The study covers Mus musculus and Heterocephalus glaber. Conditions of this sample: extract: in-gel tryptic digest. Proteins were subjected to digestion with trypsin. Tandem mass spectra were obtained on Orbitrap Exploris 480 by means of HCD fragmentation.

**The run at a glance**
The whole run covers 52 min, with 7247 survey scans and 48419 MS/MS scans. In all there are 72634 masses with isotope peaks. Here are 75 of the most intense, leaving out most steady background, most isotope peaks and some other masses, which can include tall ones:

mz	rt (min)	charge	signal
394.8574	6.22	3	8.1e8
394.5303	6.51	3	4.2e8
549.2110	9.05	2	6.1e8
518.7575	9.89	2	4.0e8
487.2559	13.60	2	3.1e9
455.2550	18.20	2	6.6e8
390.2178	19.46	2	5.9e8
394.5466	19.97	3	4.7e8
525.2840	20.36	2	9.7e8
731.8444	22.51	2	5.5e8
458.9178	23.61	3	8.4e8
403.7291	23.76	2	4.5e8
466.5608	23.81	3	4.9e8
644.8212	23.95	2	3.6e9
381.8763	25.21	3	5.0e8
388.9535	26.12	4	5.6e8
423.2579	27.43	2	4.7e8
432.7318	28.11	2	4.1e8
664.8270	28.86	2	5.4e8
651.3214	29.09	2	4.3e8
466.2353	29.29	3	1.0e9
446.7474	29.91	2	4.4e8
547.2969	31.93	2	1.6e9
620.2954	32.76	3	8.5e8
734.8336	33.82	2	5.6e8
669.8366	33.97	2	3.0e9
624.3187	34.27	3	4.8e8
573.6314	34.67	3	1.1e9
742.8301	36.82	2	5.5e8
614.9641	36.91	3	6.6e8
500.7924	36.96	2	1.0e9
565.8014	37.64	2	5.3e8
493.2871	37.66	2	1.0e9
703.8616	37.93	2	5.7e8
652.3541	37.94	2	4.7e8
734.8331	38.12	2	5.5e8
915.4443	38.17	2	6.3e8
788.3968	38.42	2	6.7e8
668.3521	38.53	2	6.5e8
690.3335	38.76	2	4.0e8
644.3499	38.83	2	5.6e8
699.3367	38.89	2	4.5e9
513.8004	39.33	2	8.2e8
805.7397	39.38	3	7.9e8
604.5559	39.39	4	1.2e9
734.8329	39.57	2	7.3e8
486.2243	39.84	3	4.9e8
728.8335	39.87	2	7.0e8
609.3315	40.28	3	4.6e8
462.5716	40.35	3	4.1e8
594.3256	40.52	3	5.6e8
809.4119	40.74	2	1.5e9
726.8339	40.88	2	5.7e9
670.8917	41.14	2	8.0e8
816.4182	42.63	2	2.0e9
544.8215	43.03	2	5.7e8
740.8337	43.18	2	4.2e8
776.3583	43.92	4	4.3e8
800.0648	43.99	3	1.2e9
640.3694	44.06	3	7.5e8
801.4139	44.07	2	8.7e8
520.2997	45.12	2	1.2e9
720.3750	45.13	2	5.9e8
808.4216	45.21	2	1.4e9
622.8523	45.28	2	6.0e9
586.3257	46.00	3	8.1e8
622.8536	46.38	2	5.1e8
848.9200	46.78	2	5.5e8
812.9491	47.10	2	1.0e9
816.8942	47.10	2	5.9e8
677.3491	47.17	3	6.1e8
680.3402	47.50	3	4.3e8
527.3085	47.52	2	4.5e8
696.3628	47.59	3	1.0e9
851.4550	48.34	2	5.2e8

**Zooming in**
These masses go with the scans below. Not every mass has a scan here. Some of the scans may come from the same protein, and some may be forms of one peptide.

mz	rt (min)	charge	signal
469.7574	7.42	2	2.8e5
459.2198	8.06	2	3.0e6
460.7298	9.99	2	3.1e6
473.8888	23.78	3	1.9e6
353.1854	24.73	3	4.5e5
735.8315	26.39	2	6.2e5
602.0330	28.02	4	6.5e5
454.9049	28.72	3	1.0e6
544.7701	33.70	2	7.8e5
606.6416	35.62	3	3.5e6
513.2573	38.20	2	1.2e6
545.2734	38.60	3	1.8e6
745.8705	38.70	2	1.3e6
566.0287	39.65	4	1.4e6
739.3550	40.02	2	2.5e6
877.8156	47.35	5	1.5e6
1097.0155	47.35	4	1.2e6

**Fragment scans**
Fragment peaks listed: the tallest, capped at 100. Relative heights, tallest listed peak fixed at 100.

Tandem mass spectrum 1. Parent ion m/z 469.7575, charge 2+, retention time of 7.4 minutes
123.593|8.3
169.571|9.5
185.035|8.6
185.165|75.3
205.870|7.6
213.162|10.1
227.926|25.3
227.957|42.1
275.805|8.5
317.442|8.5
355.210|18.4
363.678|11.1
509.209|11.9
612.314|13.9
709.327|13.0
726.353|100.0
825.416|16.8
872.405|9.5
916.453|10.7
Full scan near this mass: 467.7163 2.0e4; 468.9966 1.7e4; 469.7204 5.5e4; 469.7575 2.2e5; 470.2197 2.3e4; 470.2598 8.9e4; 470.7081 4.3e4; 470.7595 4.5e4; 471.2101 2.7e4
Fragment annotation:
185.165 → a2
213.162 → b2
355.210 → y3
363.678 → y6 2+
509.209 → internal NEQH
612.314 → y5
709.327 → y6-NH3
726.353 → y6
825.416 → y7
Rank 1: LVNEQHAK
Confidence: 98%
Also possible: nothing close
Source protein: Cerebellar degeneration-related protein 2-like (Cdr2l, A2A6T1, Mus musculus)

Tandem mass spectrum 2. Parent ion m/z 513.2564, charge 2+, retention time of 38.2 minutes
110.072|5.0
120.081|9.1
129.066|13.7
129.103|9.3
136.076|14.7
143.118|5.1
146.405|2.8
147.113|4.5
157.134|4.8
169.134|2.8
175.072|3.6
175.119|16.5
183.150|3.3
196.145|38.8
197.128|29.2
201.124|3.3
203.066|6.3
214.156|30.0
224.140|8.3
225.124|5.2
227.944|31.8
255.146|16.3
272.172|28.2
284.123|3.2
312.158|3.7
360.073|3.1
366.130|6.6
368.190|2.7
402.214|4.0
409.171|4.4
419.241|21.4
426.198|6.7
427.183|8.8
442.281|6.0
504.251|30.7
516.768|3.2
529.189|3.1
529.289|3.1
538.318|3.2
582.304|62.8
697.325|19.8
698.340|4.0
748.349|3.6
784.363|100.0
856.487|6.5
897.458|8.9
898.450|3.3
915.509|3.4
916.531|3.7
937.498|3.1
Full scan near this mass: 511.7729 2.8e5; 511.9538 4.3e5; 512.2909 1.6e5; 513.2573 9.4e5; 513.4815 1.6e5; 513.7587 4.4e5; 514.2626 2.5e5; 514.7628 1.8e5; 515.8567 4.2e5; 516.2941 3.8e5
Fragment annotation:
120.081 → imm F
136.076 → imm Y
175.072 → internal SD-CO
175.119 → y1
201.124 → internal IS
203.066 → internal SD
214.156 → a2
224.140 → b2-H2O
225.124 → b2-NH3
255.146 → y2-NH3
272.172 → y2
312.158 → b3-NH3
366.130 → internal SDY
402.214 → y3-NH3
419.241 → y3
426.198 → b4-H2O
427.183 → b4-NH3
504.251 → precursor-H2O 2+
582.304 → y4
697.325 → y5
784.363 → y6
Rank 1: QISDYFPR
Confidence: 99%
Also possible: nothing close
Source protein: Double C2-like domain-containing protein alpha (Doc2a, Q7TNF0, Mus musculus) (or a close relative)

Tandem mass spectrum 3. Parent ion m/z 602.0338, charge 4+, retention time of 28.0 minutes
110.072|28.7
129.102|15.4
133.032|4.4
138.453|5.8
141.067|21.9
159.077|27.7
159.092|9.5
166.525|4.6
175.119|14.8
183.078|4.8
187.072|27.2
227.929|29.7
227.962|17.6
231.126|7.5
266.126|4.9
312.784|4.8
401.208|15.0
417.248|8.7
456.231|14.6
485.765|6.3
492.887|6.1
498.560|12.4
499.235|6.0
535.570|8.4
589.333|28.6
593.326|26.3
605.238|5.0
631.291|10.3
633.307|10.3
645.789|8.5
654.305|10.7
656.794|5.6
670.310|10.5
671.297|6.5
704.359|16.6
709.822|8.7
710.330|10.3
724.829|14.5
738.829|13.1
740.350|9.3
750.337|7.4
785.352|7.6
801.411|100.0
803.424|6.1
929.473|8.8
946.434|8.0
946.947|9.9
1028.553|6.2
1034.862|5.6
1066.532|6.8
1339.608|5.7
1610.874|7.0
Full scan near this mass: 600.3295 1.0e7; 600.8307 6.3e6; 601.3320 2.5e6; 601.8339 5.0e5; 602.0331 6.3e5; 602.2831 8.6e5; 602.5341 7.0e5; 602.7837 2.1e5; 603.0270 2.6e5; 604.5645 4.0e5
Fragment annotation:
110.072 → imm H
159.077 → a2
159.092 → imm W
175.119 → y1
187.072 → b2
266.126 → internal HQ
401.208 → y7 2+
417.248 → y3
456.231 → y8-H2O 2+
492.887 → b12 3+
535.570 → b13 3+
589.333 → y5
605.238 → b10-NH3 2+
631.291 → y15 3+
633.307 → b6-H2O
704.359 → y6
738.829 → b12 2+
740.350 → y18 3+
801.411 → y7
929.473 → y8
946.434 → y15 2+
1066.532 → y9
Rank 1: GEAQKHWNDC(+57.02)LHQPDTALER
Confidence: 90%
Also possible: nothing close
Source protein: Double C2-like domain-containing protein alpha (Doc2a, Q7TNF0, Mus musculus)

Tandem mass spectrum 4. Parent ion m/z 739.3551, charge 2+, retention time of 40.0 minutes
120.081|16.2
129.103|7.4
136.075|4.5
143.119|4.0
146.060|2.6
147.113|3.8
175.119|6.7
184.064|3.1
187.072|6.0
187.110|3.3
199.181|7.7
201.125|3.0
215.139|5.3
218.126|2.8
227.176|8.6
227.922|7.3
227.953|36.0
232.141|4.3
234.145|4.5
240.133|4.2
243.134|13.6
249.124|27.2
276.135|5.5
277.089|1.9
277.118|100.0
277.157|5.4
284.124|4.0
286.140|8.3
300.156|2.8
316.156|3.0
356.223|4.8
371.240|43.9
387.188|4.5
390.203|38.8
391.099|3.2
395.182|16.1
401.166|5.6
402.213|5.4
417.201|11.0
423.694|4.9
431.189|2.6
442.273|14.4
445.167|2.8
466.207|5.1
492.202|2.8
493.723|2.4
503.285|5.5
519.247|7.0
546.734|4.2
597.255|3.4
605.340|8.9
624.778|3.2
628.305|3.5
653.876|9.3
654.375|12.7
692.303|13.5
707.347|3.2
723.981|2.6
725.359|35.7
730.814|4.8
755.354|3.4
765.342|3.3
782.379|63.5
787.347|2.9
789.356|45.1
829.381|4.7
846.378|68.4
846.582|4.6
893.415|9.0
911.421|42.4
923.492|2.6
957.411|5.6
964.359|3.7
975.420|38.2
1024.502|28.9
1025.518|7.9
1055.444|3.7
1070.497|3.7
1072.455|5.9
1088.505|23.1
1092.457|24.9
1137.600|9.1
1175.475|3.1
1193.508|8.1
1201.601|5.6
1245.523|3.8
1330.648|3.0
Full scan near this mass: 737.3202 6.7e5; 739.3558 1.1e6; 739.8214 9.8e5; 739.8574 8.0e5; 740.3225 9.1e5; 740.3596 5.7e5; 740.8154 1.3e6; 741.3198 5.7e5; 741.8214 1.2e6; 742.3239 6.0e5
Fragment annotation:
120.081 → imm F
175.119 → y1
187.072 → internal EG
199.181 → internal LL-CO
215.139 → internal EL-CO
227.176 → internal LL
232.141 → y2
243.134 → internal EL
249.124 → a2
277.118 → b2
284.124 → internal EGP
300.156 → internal LEG
390.203 → b3
395.182 → y7 2+
402.213 → y4-CH4SO
423.694 → y8 2+
466.207 → y4
503.285 → b4
628.305 → y6-CH4SO
692.303 → y6
725.359 → y7-CH4SO
782.379 → y8-CH4SO
789.356 → y7
846.378 → y8
911.421 → y9-CH4SO
957.411 → y9-H2O
975.420 → y9
1024.502 → y10-CH4SO
1070.497 → y10-H2O
1088.505 → y10
Rank 1: FELLEGPPESM(+15.99)GR
Confidence: 99%
Also possible: nothing close
Source protein: Rab GDP dissociation inhibitor (GDI1, A0A0P6JFZ8, Heterocephalus glaber)

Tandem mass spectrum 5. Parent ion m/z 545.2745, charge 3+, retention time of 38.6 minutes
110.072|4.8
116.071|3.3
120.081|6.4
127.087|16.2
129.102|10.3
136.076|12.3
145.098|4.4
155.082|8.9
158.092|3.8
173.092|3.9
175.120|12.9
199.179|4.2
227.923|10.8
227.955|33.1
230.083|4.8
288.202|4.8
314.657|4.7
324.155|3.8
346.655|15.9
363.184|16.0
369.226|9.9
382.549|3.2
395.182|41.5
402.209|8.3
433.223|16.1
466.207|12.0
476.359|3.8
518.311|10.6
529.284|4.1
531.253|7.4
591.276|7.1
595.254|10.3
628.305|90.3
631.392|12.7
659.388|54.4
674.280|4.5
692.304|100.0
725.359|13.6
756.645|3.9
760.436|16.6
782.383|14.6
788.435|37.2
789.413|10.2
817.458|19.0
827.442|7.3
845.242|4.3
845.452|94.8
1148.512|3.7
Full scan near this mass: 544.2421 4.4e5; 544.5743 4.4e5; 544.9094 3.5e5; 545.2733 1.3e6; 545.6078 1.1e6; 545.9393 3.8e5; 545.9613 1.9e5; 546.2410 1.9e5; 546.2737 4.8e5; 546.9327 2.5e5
Relative to scan 4, the neutral mass is about 156.11 Da heavier. The peaks in common include scan 4's y1, y4, y6 and y7 2+. Moved by the same mass: scan 4's b2 to 433.223 (b3 here), b4 to 659.388 (b5 here).
Fragment annotation:
120.081 → imm F
127.087 → internal GP-CO
155.082 → internal GP
158.092 → y1-NH3
175.120 → y1
314.657 → y6-CH4SO 2+
324.155 → internal PPE
346.655 → y6 2+
363.184 → y7-CH4SO 2+
395.182 → y7 2+
402.209 → y4-CH4SO
433.223 → b3
466.207 → y4
529.284 → b4-NH3
531.253 → y5-CH4SO
595.254 → y5
628.305 → y6-CH4SO
631.392 → a5
659.388 → b5
692.304 → y6
725.359 → y7-CH4SO
760.436 → a6
782.383 → y8-CH4SO
788.435 → b6
817.458 → a7
827.442 → b7-H2O
845.452 → b7
Rank 1: RFELLEGPPESM(+15.99)GR
Confidence: 99%
Also possible: nothing close
Source protein: Rab GDP dissociation inhibitor (GDI1, A0A0P6JFZ8, Heterocephalus glaber)

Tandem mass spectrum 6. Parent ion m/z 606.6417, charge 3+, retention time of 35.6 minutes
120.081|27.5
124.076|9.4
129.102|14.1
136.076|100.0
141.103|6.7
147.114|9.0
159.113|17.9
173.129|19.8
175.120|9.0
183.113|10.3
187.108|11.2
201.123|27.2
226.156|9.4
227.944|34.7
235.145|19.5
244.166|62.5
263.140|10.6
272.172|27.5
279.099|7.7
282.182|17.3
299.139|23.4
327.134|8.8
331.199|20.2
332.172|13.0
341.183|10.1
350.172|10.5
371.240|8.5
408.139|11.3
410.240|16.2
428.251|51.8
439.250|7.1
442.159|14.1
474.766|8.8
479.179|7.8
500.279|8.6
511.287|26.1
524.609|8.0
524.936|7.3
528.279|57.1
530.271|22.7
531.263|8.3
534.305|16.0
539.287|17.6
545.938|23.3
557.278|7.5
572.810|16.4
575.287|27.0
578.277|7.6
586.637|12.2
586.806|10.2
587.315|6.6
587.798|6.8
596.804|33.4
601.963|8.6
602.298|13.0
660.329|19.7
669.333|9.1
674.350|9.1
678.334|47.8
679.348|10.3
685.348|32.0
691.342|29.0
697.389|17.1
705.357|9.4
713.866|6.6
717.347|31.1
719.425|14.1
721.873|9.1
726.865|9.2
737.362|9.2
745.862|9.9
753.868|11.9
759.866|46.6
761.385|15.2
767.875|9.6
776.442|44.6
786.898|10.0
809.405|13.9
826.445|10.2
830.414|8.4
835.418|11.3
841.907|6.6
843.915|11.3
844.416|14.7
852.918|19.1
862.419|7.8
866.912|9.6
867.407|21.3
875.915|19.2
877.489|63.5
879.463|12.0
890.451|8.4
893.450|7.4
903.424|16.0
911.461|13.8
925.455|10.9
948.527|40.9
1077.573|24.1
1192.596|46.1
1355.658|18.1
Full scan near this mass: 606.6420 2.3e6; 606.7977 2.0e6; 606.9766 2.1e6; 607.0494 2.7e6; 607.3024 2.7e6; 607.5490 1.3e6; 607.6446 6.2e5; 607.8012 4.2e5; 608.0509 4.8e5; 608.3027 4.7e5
Fragment annotation:
136.076 → imm Y
173.129 → a2
175.120 → y1
183.113 → b2-H2O
201.123 → b2
272.172 → y2
282.182 → b3-H2O
350.172 → internal SVY
371.240 → y3
408.139 → internal YN(+0.98)E
439.250 → y8 2+
442.159 → internal YYN(+0.98)
474.766 → y9 2+
479.179 → internal YN(+0.98)EA
534.305 → y4
539.287 → y10 2+
587.798 → y11-H2O 2+
596.804 → y11 2+
669.333 → y12-H2O 2+
678.334 → y12 2+
719.425 → y6
759.866 → y13 2+
776.442 → y7
809.405 → y14 2+
843.915 → y15-H2O 2+
844.416 → y15-H2O 2+ M+1
852.918 → y15 2+
877.489 → y8
948.527 → y9
1077.573 → y10
1192.596 → y11
1355.658 → y12
Rank 1: ISVYYN(+0.98)EATGGKYVPR
Confidence: 99%
Also possible: nothing close
Source protein: Tubulin beta-5 chain (Tubb5, P99024, Mus musculus)

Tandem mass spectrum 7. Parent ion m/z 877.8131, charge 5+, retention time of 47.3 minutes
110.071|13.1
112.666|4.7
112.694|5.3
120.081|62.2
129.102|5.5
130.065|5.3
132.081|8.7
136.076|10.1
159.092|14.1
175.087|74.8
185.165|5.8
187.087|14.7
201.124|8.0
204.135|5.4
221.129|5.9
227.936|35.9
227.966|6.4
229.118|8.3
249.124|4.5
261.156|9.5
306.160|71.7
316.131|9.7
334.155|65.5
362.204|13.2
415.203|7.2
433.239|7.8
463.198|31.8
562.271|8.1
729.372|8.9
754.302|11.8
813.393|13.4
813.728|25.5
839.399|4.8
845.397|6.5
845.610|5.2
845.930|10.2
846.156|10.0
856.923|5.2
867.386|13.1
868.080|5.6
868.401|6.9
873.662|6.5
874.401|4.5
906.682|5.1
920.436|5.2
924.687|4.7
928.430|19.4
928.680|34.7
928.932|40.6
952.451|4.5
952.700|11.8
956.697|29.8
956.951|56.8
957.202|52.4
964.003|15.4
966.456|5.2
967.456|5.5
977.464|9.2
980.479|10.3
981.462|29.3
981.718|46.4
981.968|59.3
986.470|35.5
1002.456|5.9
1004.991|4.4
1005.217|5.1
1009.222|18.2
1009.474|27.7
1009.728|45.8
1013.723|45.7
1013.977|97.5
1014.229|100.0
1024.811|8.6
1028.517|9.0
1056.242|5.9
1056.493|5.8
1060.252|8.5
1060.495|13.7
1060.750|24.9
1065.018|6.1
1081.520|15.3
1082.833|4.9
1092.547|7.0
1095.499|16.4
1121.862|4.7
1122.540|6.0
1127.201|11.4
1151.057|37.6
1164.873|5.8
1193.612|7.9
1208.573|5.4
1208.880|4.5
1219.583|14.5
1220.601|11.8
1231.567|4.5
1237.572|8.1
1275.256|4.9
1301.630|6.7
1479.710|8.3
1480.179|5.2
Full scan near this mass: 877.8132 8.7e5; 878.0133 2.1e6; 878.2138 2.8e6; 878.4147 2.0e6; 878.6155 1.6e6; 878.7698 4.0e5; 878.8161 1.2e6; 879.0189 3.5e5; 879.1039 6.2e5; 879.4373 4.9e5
Fragment annotation:
110.071 → imm H
120.081 → imm F
129.102 → y1-H2O
136.076 → imm Y
159.092 → imm W
204.135 → y2
261.156 → y3
306.160 → a2
334.155 → b2
362.204 → y4
433.239 → y5
463.198 → b3
562.271 → b4
729.372 → y13 2+
813.393 → y22 3+
813.728 → y22 3+ M+1
839.399 → y8
874.401 → precursor-NH3 5+
920.436 → y25 3+
964.003 → y17 2+
986.470 → y27 3+
1002.456 → y9
1024.811 → y28 3+
1065.018 → y19 2+
1081.520 → y30 3+
1095.499 → b29 3+
1122.540 → y20 2+
1127.201 → y31 3+
1151.057 → y21 2+
1208.573 → y33 3+
1219.583 → y22 2+
1237.572 → y34 3+
1275.256 → b33 3+
1301.630 → y12
Rank 1: FWEVISDEHGIDPTGTYHGDSDLQLDRISVYYNEATGGK
Confidence: 99%
Also possible: nothing close
Source protein: Tubulin beta-5 chain (Tubb5, P99024, Mus musculus)

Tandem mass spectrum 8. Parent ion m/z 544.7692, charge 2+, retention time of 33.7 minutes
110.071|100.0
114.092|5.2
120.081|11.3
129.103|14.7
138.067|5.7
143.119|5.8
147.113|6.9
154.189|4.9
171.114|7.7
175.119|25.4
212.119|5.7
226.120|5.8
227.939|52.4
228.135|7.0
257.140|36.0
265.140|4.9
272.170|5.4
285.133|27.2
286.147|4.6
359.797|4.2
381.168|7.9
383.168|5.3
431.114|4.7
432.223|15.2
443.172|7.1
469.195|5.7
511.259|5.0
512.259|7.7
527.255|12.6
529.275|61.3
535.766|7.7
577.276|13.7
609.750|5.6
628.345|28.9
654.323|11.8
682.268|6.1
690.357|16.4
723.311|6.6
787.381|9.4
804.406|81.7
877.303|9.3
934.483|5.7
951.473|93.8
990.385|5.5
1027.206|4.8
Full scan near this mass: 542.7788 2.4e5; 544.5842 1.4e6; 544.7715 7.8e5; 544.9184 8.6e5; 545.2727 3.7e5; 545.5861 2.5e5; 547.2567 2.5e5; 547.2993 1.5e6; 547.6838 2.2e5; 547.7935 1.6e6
Fragment annotation:
110.071 → imm H
120.081 → imm F
175.119 → y1
228.135 → internal NI
257.140 → a2
285.133 → b2
286.147 → y2-H2O
381.168 → b3-H2O
512.259 → b4
535.766 → precursor-H2O 2+
577.276 → y4
690.357 → y5
787.381 → y6-NH3
804.406 → y6
951.473 → y7
Rank 1: HFNIC(+57.02)LER
Confidence: 99%
Also possible: nothing close
Source protein: Double C2-like domain-containing protein alpha (Doc2a, Q7TNF0, Mus musculus)

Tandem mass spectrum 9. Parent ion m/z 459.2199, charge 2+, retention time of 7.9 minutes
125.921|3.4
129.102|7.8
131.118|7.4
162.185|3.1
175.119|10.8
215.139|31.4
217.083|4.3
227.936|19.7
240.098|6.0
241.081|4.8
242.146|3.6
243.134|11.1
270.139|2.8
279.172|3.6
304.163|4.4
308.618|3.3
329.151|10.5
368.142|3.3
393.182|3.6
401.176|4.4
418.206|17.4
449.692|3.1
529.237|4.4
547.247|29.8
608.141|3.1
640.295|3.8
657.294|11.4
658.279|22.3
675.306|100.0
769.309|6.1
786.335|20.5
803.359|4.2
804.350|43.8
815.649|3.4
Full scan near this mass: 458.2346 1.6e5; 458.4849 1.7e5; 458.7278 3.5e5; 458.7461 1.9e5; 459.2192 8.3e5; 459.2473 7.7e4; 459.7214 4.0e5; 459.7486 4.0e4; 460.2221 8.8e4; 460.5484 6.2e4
Fragment annotation:
175.119 → y1
215.139 → a2
243.134 → b2
304.163 → y2
329.151 → y5-H2O 2+
401.176 → y3-NH3
418.206 → y3
529.237 → y4-H2O
547.247 → y4
657.294 → y5-H2O
658.279 → y5-NH3
675.306 → y5
786.335 → y6-H2O
804.350 → y6
Rank 1: LEQENER
Confidence: 99%
Also possible: nothing close
Source protein: Cerebellar degeneration-related protein 2-like (Cdr2l, A2A6T1, Mus musculus)

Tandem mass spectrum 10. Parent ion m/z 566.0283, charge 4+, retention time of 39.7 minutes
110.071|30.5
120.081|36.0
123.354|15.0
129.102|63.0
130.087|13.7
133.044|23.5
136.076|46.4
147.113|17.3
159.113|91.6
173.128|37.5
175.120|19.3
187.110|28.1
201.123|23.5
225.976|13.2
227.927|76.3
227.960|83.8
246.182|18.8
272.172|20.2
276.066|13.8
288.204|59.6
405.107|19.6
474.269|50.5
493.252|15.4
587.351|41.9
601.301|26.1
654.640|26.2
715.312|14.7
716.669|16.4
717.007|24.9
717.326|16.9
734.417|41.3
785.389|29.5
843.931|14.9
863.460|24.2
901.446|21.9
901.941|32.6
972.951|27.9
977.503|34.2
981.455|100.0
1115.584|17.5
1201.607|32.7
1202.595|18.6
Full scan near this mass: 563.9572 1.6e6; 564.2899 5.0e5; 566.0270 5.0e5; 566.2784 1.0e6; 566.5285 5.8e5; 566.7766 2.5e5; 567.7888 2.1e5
Fragment annotation:
110.071 → imm H
120.081 → imm F
133.044 → imm C(cam)
173.128 → a2
175.120 → y1
201.123 → b2
276.066 → internal C(+57.02)D
288.204 → y2
405.107 → internal C(+57.02)DE
474.269 → y4
587.351 → y5
601.301 → y10 2+
654.640 → y16 3+
716.669 → y18 3+
717.007 → y18 3+ M+1
734.417 → y6
843.931 → y14 2+
863.460 → y7
901.446 → y15 2+
901.941 → y15 2+ M+1
972.951 → y16-NH3 2+
977.503 → y8
981.455 → y16 2+
1201.607 → y10
Rank 1: ISVC(+57.02)DEDKLSHNEFIGEIR
Confidence: 99%
Also possible: nothing close
Source protein: Double C2-like domain-containing protein alpha (Doc2a, Q7TNF0, Mus musculus)

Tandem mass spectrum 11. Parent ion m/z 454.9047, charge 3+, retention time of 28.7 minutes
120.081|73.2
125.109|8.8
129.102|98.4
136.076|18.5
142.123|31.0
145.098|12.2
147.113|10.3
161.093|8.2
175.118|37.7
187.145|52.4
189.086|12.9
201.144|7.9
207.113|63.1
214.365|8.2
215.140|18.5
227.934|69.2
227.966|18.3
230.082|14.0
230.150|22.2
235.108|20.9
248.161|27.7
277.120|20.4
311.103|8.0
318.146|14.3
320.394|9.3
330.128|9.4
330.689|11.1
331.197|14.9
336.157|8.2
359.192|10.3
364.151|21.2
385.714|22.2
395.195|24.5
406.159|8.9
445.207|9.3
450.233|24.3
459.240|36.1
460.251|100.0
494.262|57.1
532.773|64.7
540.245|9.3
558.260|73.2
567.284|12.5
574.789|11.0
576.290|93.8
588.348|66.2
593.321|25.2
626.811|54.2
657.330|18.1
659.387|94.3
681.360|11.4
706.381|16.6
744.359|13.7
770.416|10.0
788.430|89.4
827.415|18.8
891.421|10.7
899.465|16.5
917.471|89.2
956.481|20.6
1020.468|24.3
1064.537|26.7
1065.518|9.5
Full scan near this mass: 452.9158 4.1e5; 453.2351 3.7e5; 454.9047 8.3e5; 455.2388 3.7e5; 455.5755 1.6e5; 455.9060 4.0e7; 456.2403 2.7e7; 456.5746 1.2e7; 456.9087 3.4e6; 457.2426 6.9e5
Fragment annotation:
120.081 → imm F
129.102 → y1-H2O
136.076 → imm Y
147.113 → y1
187.145 → a2
215.140 → b2
230.150 → y2-H2O
248.161 → y2
331.197 → y3-CH4SO
359.192 → internal TKE
364.151 → internal EFS
395.195 → y3
494.262 → y4-CH4SO
540.245 → y4-H2O
558.260 → y4
574.789 → y9 2+
657.330 → y5
706.381 → b6
744.359 → y6
788.430 → b7-NH3
891.421 → y7
1020.468 → y8
Rank 1: LTKEFSVYM(+15.99)TK
Confidence: 99%
Also possible: nothing close
Source protein: Aspartate aminotransferase, mitochondrial (Got2, P05202, Mus musculus)

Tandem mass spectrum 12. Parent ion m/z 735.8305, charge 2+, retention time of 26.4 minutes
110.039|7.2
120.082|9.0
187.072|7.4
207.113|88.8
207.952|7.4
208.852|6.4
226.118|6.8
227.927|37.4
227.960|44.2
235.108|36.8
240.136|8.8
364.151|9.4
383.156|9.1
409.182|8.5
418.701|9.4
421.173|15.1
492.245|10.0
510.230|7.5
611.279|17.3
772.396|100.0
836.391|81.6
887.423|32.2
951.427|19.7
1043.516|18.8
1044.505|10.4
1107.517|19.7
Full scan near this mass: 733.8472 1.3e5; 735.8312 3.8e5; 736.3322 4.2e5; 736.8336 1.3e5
Fragment annotation:
120.082 → imm F
187.072 → internal EG
207.113 → a2
226.118 → internal PQ
235.108 → b2
364.151 → b3
409.182 → y3
418.701 → y7 2+
421.173 → b4
510.230 → y4
611.279 → y5
772.396 → y7-CH4SO
836.391 → y7
887.423 → y8-CH4SO
951.427 → y8
1043.516 → y10-CH4SO
1107.517 → y10
Rank 1: SFEGVDPQTTSM(+15.99)R
Confidence: 99%
Also possible: nothing close
Source protein: Rab GDP dissociation inhibitor (GDI1, A0A0P6JFZ8, Heterocephalus glaber)

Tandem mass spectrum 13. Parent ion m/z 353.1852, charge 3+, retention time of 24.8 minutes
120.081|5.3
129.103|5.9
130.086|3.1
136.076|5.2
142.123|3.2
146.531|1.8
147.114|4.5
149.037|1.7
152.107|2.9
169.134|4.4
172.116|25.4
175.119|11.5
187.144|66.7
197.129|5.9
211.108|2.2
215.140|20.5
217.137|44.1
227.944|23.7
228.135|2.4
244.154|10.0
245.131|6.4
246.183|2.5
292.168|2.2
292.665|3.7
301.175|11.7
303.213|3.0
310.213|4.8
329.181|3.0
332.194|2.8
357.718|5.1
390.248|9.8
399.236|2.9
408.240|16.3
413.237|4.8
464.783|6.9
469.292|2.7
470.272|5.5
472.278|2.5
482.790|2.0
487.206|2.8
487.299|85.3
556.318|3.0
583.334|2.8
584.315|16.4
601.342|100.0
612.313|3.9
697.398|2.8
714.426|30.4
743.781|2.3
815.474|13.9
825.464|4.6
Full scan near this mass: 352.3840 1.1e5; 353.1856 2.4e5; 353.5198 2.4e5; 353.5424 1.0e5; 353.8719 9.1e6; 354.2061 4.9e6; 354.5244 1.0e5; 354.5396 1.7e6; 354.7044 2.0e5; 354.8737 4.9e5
Fragment annotation: nothing assigned
Rank 1: unidentified
Several fragments fit a peptide of similar m/z: MLTINPSKR, charge 3, m/z 353.87; its peaks: y1 175.119, b2 245.131, y2 303.213, y3 390.248, y4 487.299, y5 601.342, y6 714.426, y7 815.474

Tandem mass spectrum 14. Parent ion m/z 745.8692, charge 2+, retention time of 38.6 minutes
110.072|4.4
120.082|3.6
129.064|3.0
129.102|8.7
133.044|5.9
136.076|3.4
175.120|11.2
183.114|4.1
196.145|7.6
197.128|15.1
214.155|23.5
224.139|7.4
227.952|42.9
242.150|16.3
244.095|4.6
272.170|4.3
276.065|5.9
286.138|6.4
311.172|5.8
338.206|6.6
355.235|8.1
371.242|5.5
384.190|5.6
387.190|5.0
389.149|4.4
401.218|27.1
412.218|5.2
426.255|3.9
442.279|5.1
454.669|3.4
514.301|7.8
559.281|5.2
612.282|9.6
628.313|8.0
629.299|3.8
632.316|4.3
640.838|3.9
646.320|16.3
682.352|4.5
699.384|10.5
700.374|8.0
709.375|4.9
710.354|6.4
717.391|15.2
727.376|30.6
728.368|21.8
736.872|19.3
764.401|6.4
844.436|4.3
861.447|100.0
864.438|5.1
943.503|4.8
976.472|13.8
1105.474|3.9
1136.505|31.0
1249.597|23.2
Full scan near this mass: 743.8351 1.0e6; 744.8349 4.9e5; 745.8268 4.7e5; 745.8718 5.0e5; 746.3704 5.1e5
Fragment annotation:
133.044 → imm C(cam)
136.076 → imm Y
175.120 → y1
214.155 → a2
224.139 → b2-H2O
242.150 → b2
276.065 → internal C(+57.02)D
338.206 → b3-NH3
355.235 → b3
384.190 → y3-NH3
389.149 → internal IC(+57.02)D
401.218 → y3
514.301 → y4
612.282 → b5-H2O
736.872 → precursor-H2O 2+
764.401 → y6
844.436 → y7-NH3
861.447 → y7
976.472 → y8
1136.505 → y9
1249.597 → y10
Rank 1: QLIC(+57.02)DPSYIPER
Confidence: 99%
Also possible: nothing close
Source protein: Rab GDP dissociation inhibitor (GDI1, A0A0P6JFZ8, Heterocephalus glaber)

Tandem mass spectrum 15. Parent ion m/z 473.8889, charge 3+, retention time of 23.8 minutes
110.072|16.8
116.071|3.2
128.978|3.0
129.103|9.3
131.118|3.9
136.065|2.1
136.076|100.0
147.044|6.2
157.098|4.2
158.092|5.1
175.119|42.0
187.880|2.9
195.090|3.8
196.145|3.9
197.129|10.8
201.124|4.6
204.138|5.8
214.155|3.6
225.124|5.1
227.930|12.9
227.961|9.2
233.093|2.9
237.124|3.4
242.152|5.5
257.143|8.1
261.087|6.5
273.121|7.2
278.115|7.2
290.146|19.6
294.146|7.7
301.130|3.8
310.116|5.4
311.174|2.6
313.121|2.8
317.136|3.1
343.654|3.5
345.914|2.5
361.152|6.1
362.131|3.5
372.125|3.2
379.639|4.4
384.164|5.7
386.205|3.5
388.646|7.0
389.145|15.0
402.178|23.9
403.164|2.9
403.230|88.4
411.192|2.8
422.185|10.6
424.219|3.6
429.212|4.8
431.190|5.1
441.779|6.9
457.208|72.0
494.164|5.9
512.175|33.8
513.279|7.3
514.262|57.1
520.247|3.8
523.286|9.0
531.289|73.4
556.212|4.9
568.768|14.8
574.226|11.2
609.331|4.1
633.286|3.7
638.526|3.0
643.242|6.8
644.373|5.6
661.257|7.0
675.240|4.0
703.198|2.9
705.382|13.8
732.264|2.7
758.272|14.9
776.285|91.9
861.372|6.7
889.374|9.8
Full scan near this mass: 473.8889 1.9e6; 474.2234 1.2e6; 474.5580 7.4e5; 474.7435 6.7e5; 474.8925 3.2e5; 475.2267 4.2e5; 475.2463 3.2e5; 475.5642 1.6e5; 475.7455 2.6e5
Fragment annotation:
110.072 → imm H
136.076 → imm Y
158.092 → y1-NH3
175.119 → y1
214.155 → internal LQ-CO
237.124 → a2
242.152 → internal LQ
257.143 → y4-H2O 2+
273.121 → y2-NH3
290.146 → y2
301.130 → internal YH
310.116 → internal HGD
379.639 → b7-H2O 2+
384.164 → b3-H2O
386.205 → y3-NH3
388.646 → b7 2+
402.178 → b3
403.230 → y3
513.279 → y4-H2O
514.262 → y4-NH3
531.289 → y4
556.212 → b5-H2O
574.226 → b5
643.242 → b6-H2O
644.373 → y5
661.257 → b6
758.272 → b7-H2O
776.285 → b7
861.372 → a8
889.374 → b8
Rank 1: TYHGDSDLQLDR
Confidence: 99%
Also possible: nothing close
Source protein: Tubulin beta-5 chain (Tubb5, P99024, Mus musculus)

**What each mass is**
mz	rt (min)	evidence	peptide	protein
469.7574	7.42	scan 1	LVNEQHAK	Cdr2l
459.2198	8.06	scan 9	LEQENER	Cdr2l
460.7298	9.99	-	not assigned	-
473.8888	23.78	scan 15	TYHGDSDLQLDR	Tubb5
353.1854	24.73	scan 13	not assigned	-
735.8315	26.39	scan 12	SFEGVDPQTTSM(+15.99)R	GDI1
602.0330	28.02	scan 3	GEAQKHWNDC(+57.02)LHQPDTALER	Doc2a
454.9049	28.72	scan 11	LTKEFSVYM(+15.99)TK	Got2
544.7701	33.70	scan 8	HFNIC(+57.02)LER	Doc2a
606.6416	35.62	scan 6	ISVYYN(+0.98)EATGGKYVPR	Tubb5
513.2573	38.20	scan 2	QISDYFPR	Doc2a (or a close relative)
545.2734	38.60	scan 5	RFELLEGPPESM(+15.99)GR	GDI1
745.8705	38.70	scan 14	QLIC(+57.02)DPSYIPER	GDI1
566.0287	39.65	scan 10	ISVC(+57.02)DEDKLSHNEFIGEIR	Doc2a
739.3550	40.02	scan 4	FELLEGPPESM(+15.99)GR	GDI1
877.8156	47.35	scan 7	FWEVISDEHGIDPTGTYHGDSDLQLDRISVYYNEATGGK	Tubb5
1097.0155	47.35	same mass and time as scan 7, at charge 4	FWEVISDEHGIDPTGTYHGDSDLQLDRISVYYNEATGGK	Tubb5

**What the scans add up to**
- Scans 1 and 9: 2 peptides of Cerebellar degeneration-related protein 2-like (Cdr2l, A2A6T1, Mus musculus). These scans cover residues 75-82 and 188-194 of its 465 residues.
- Scans 2, 3, 8 and 10: 4 peptides of Double C2-like domain-containing protein alpha (Doc2a, Q7TNF0, Mus musculus). These scans cover residues 31-38, 182-200, 213-220 and 368-387 of its 405 residues. 1 of the peptides could also come from a close relative.
- Scans 4, 5, 12 and 14: 4 peptides of Rab GDP dissociation inhibitor (GDI1, A0A0P6JFZ8, Heterocephalus glaber). These scans cover residues 55-68, 157-169 and 279-290 of its 447 residues.
- Scans 6, 7 and 15: 3 peptides of Tubulin beta-5 chain (Tubb5, P99024, Mus musculus). These scans cover residues 20-62 of its 444 residues.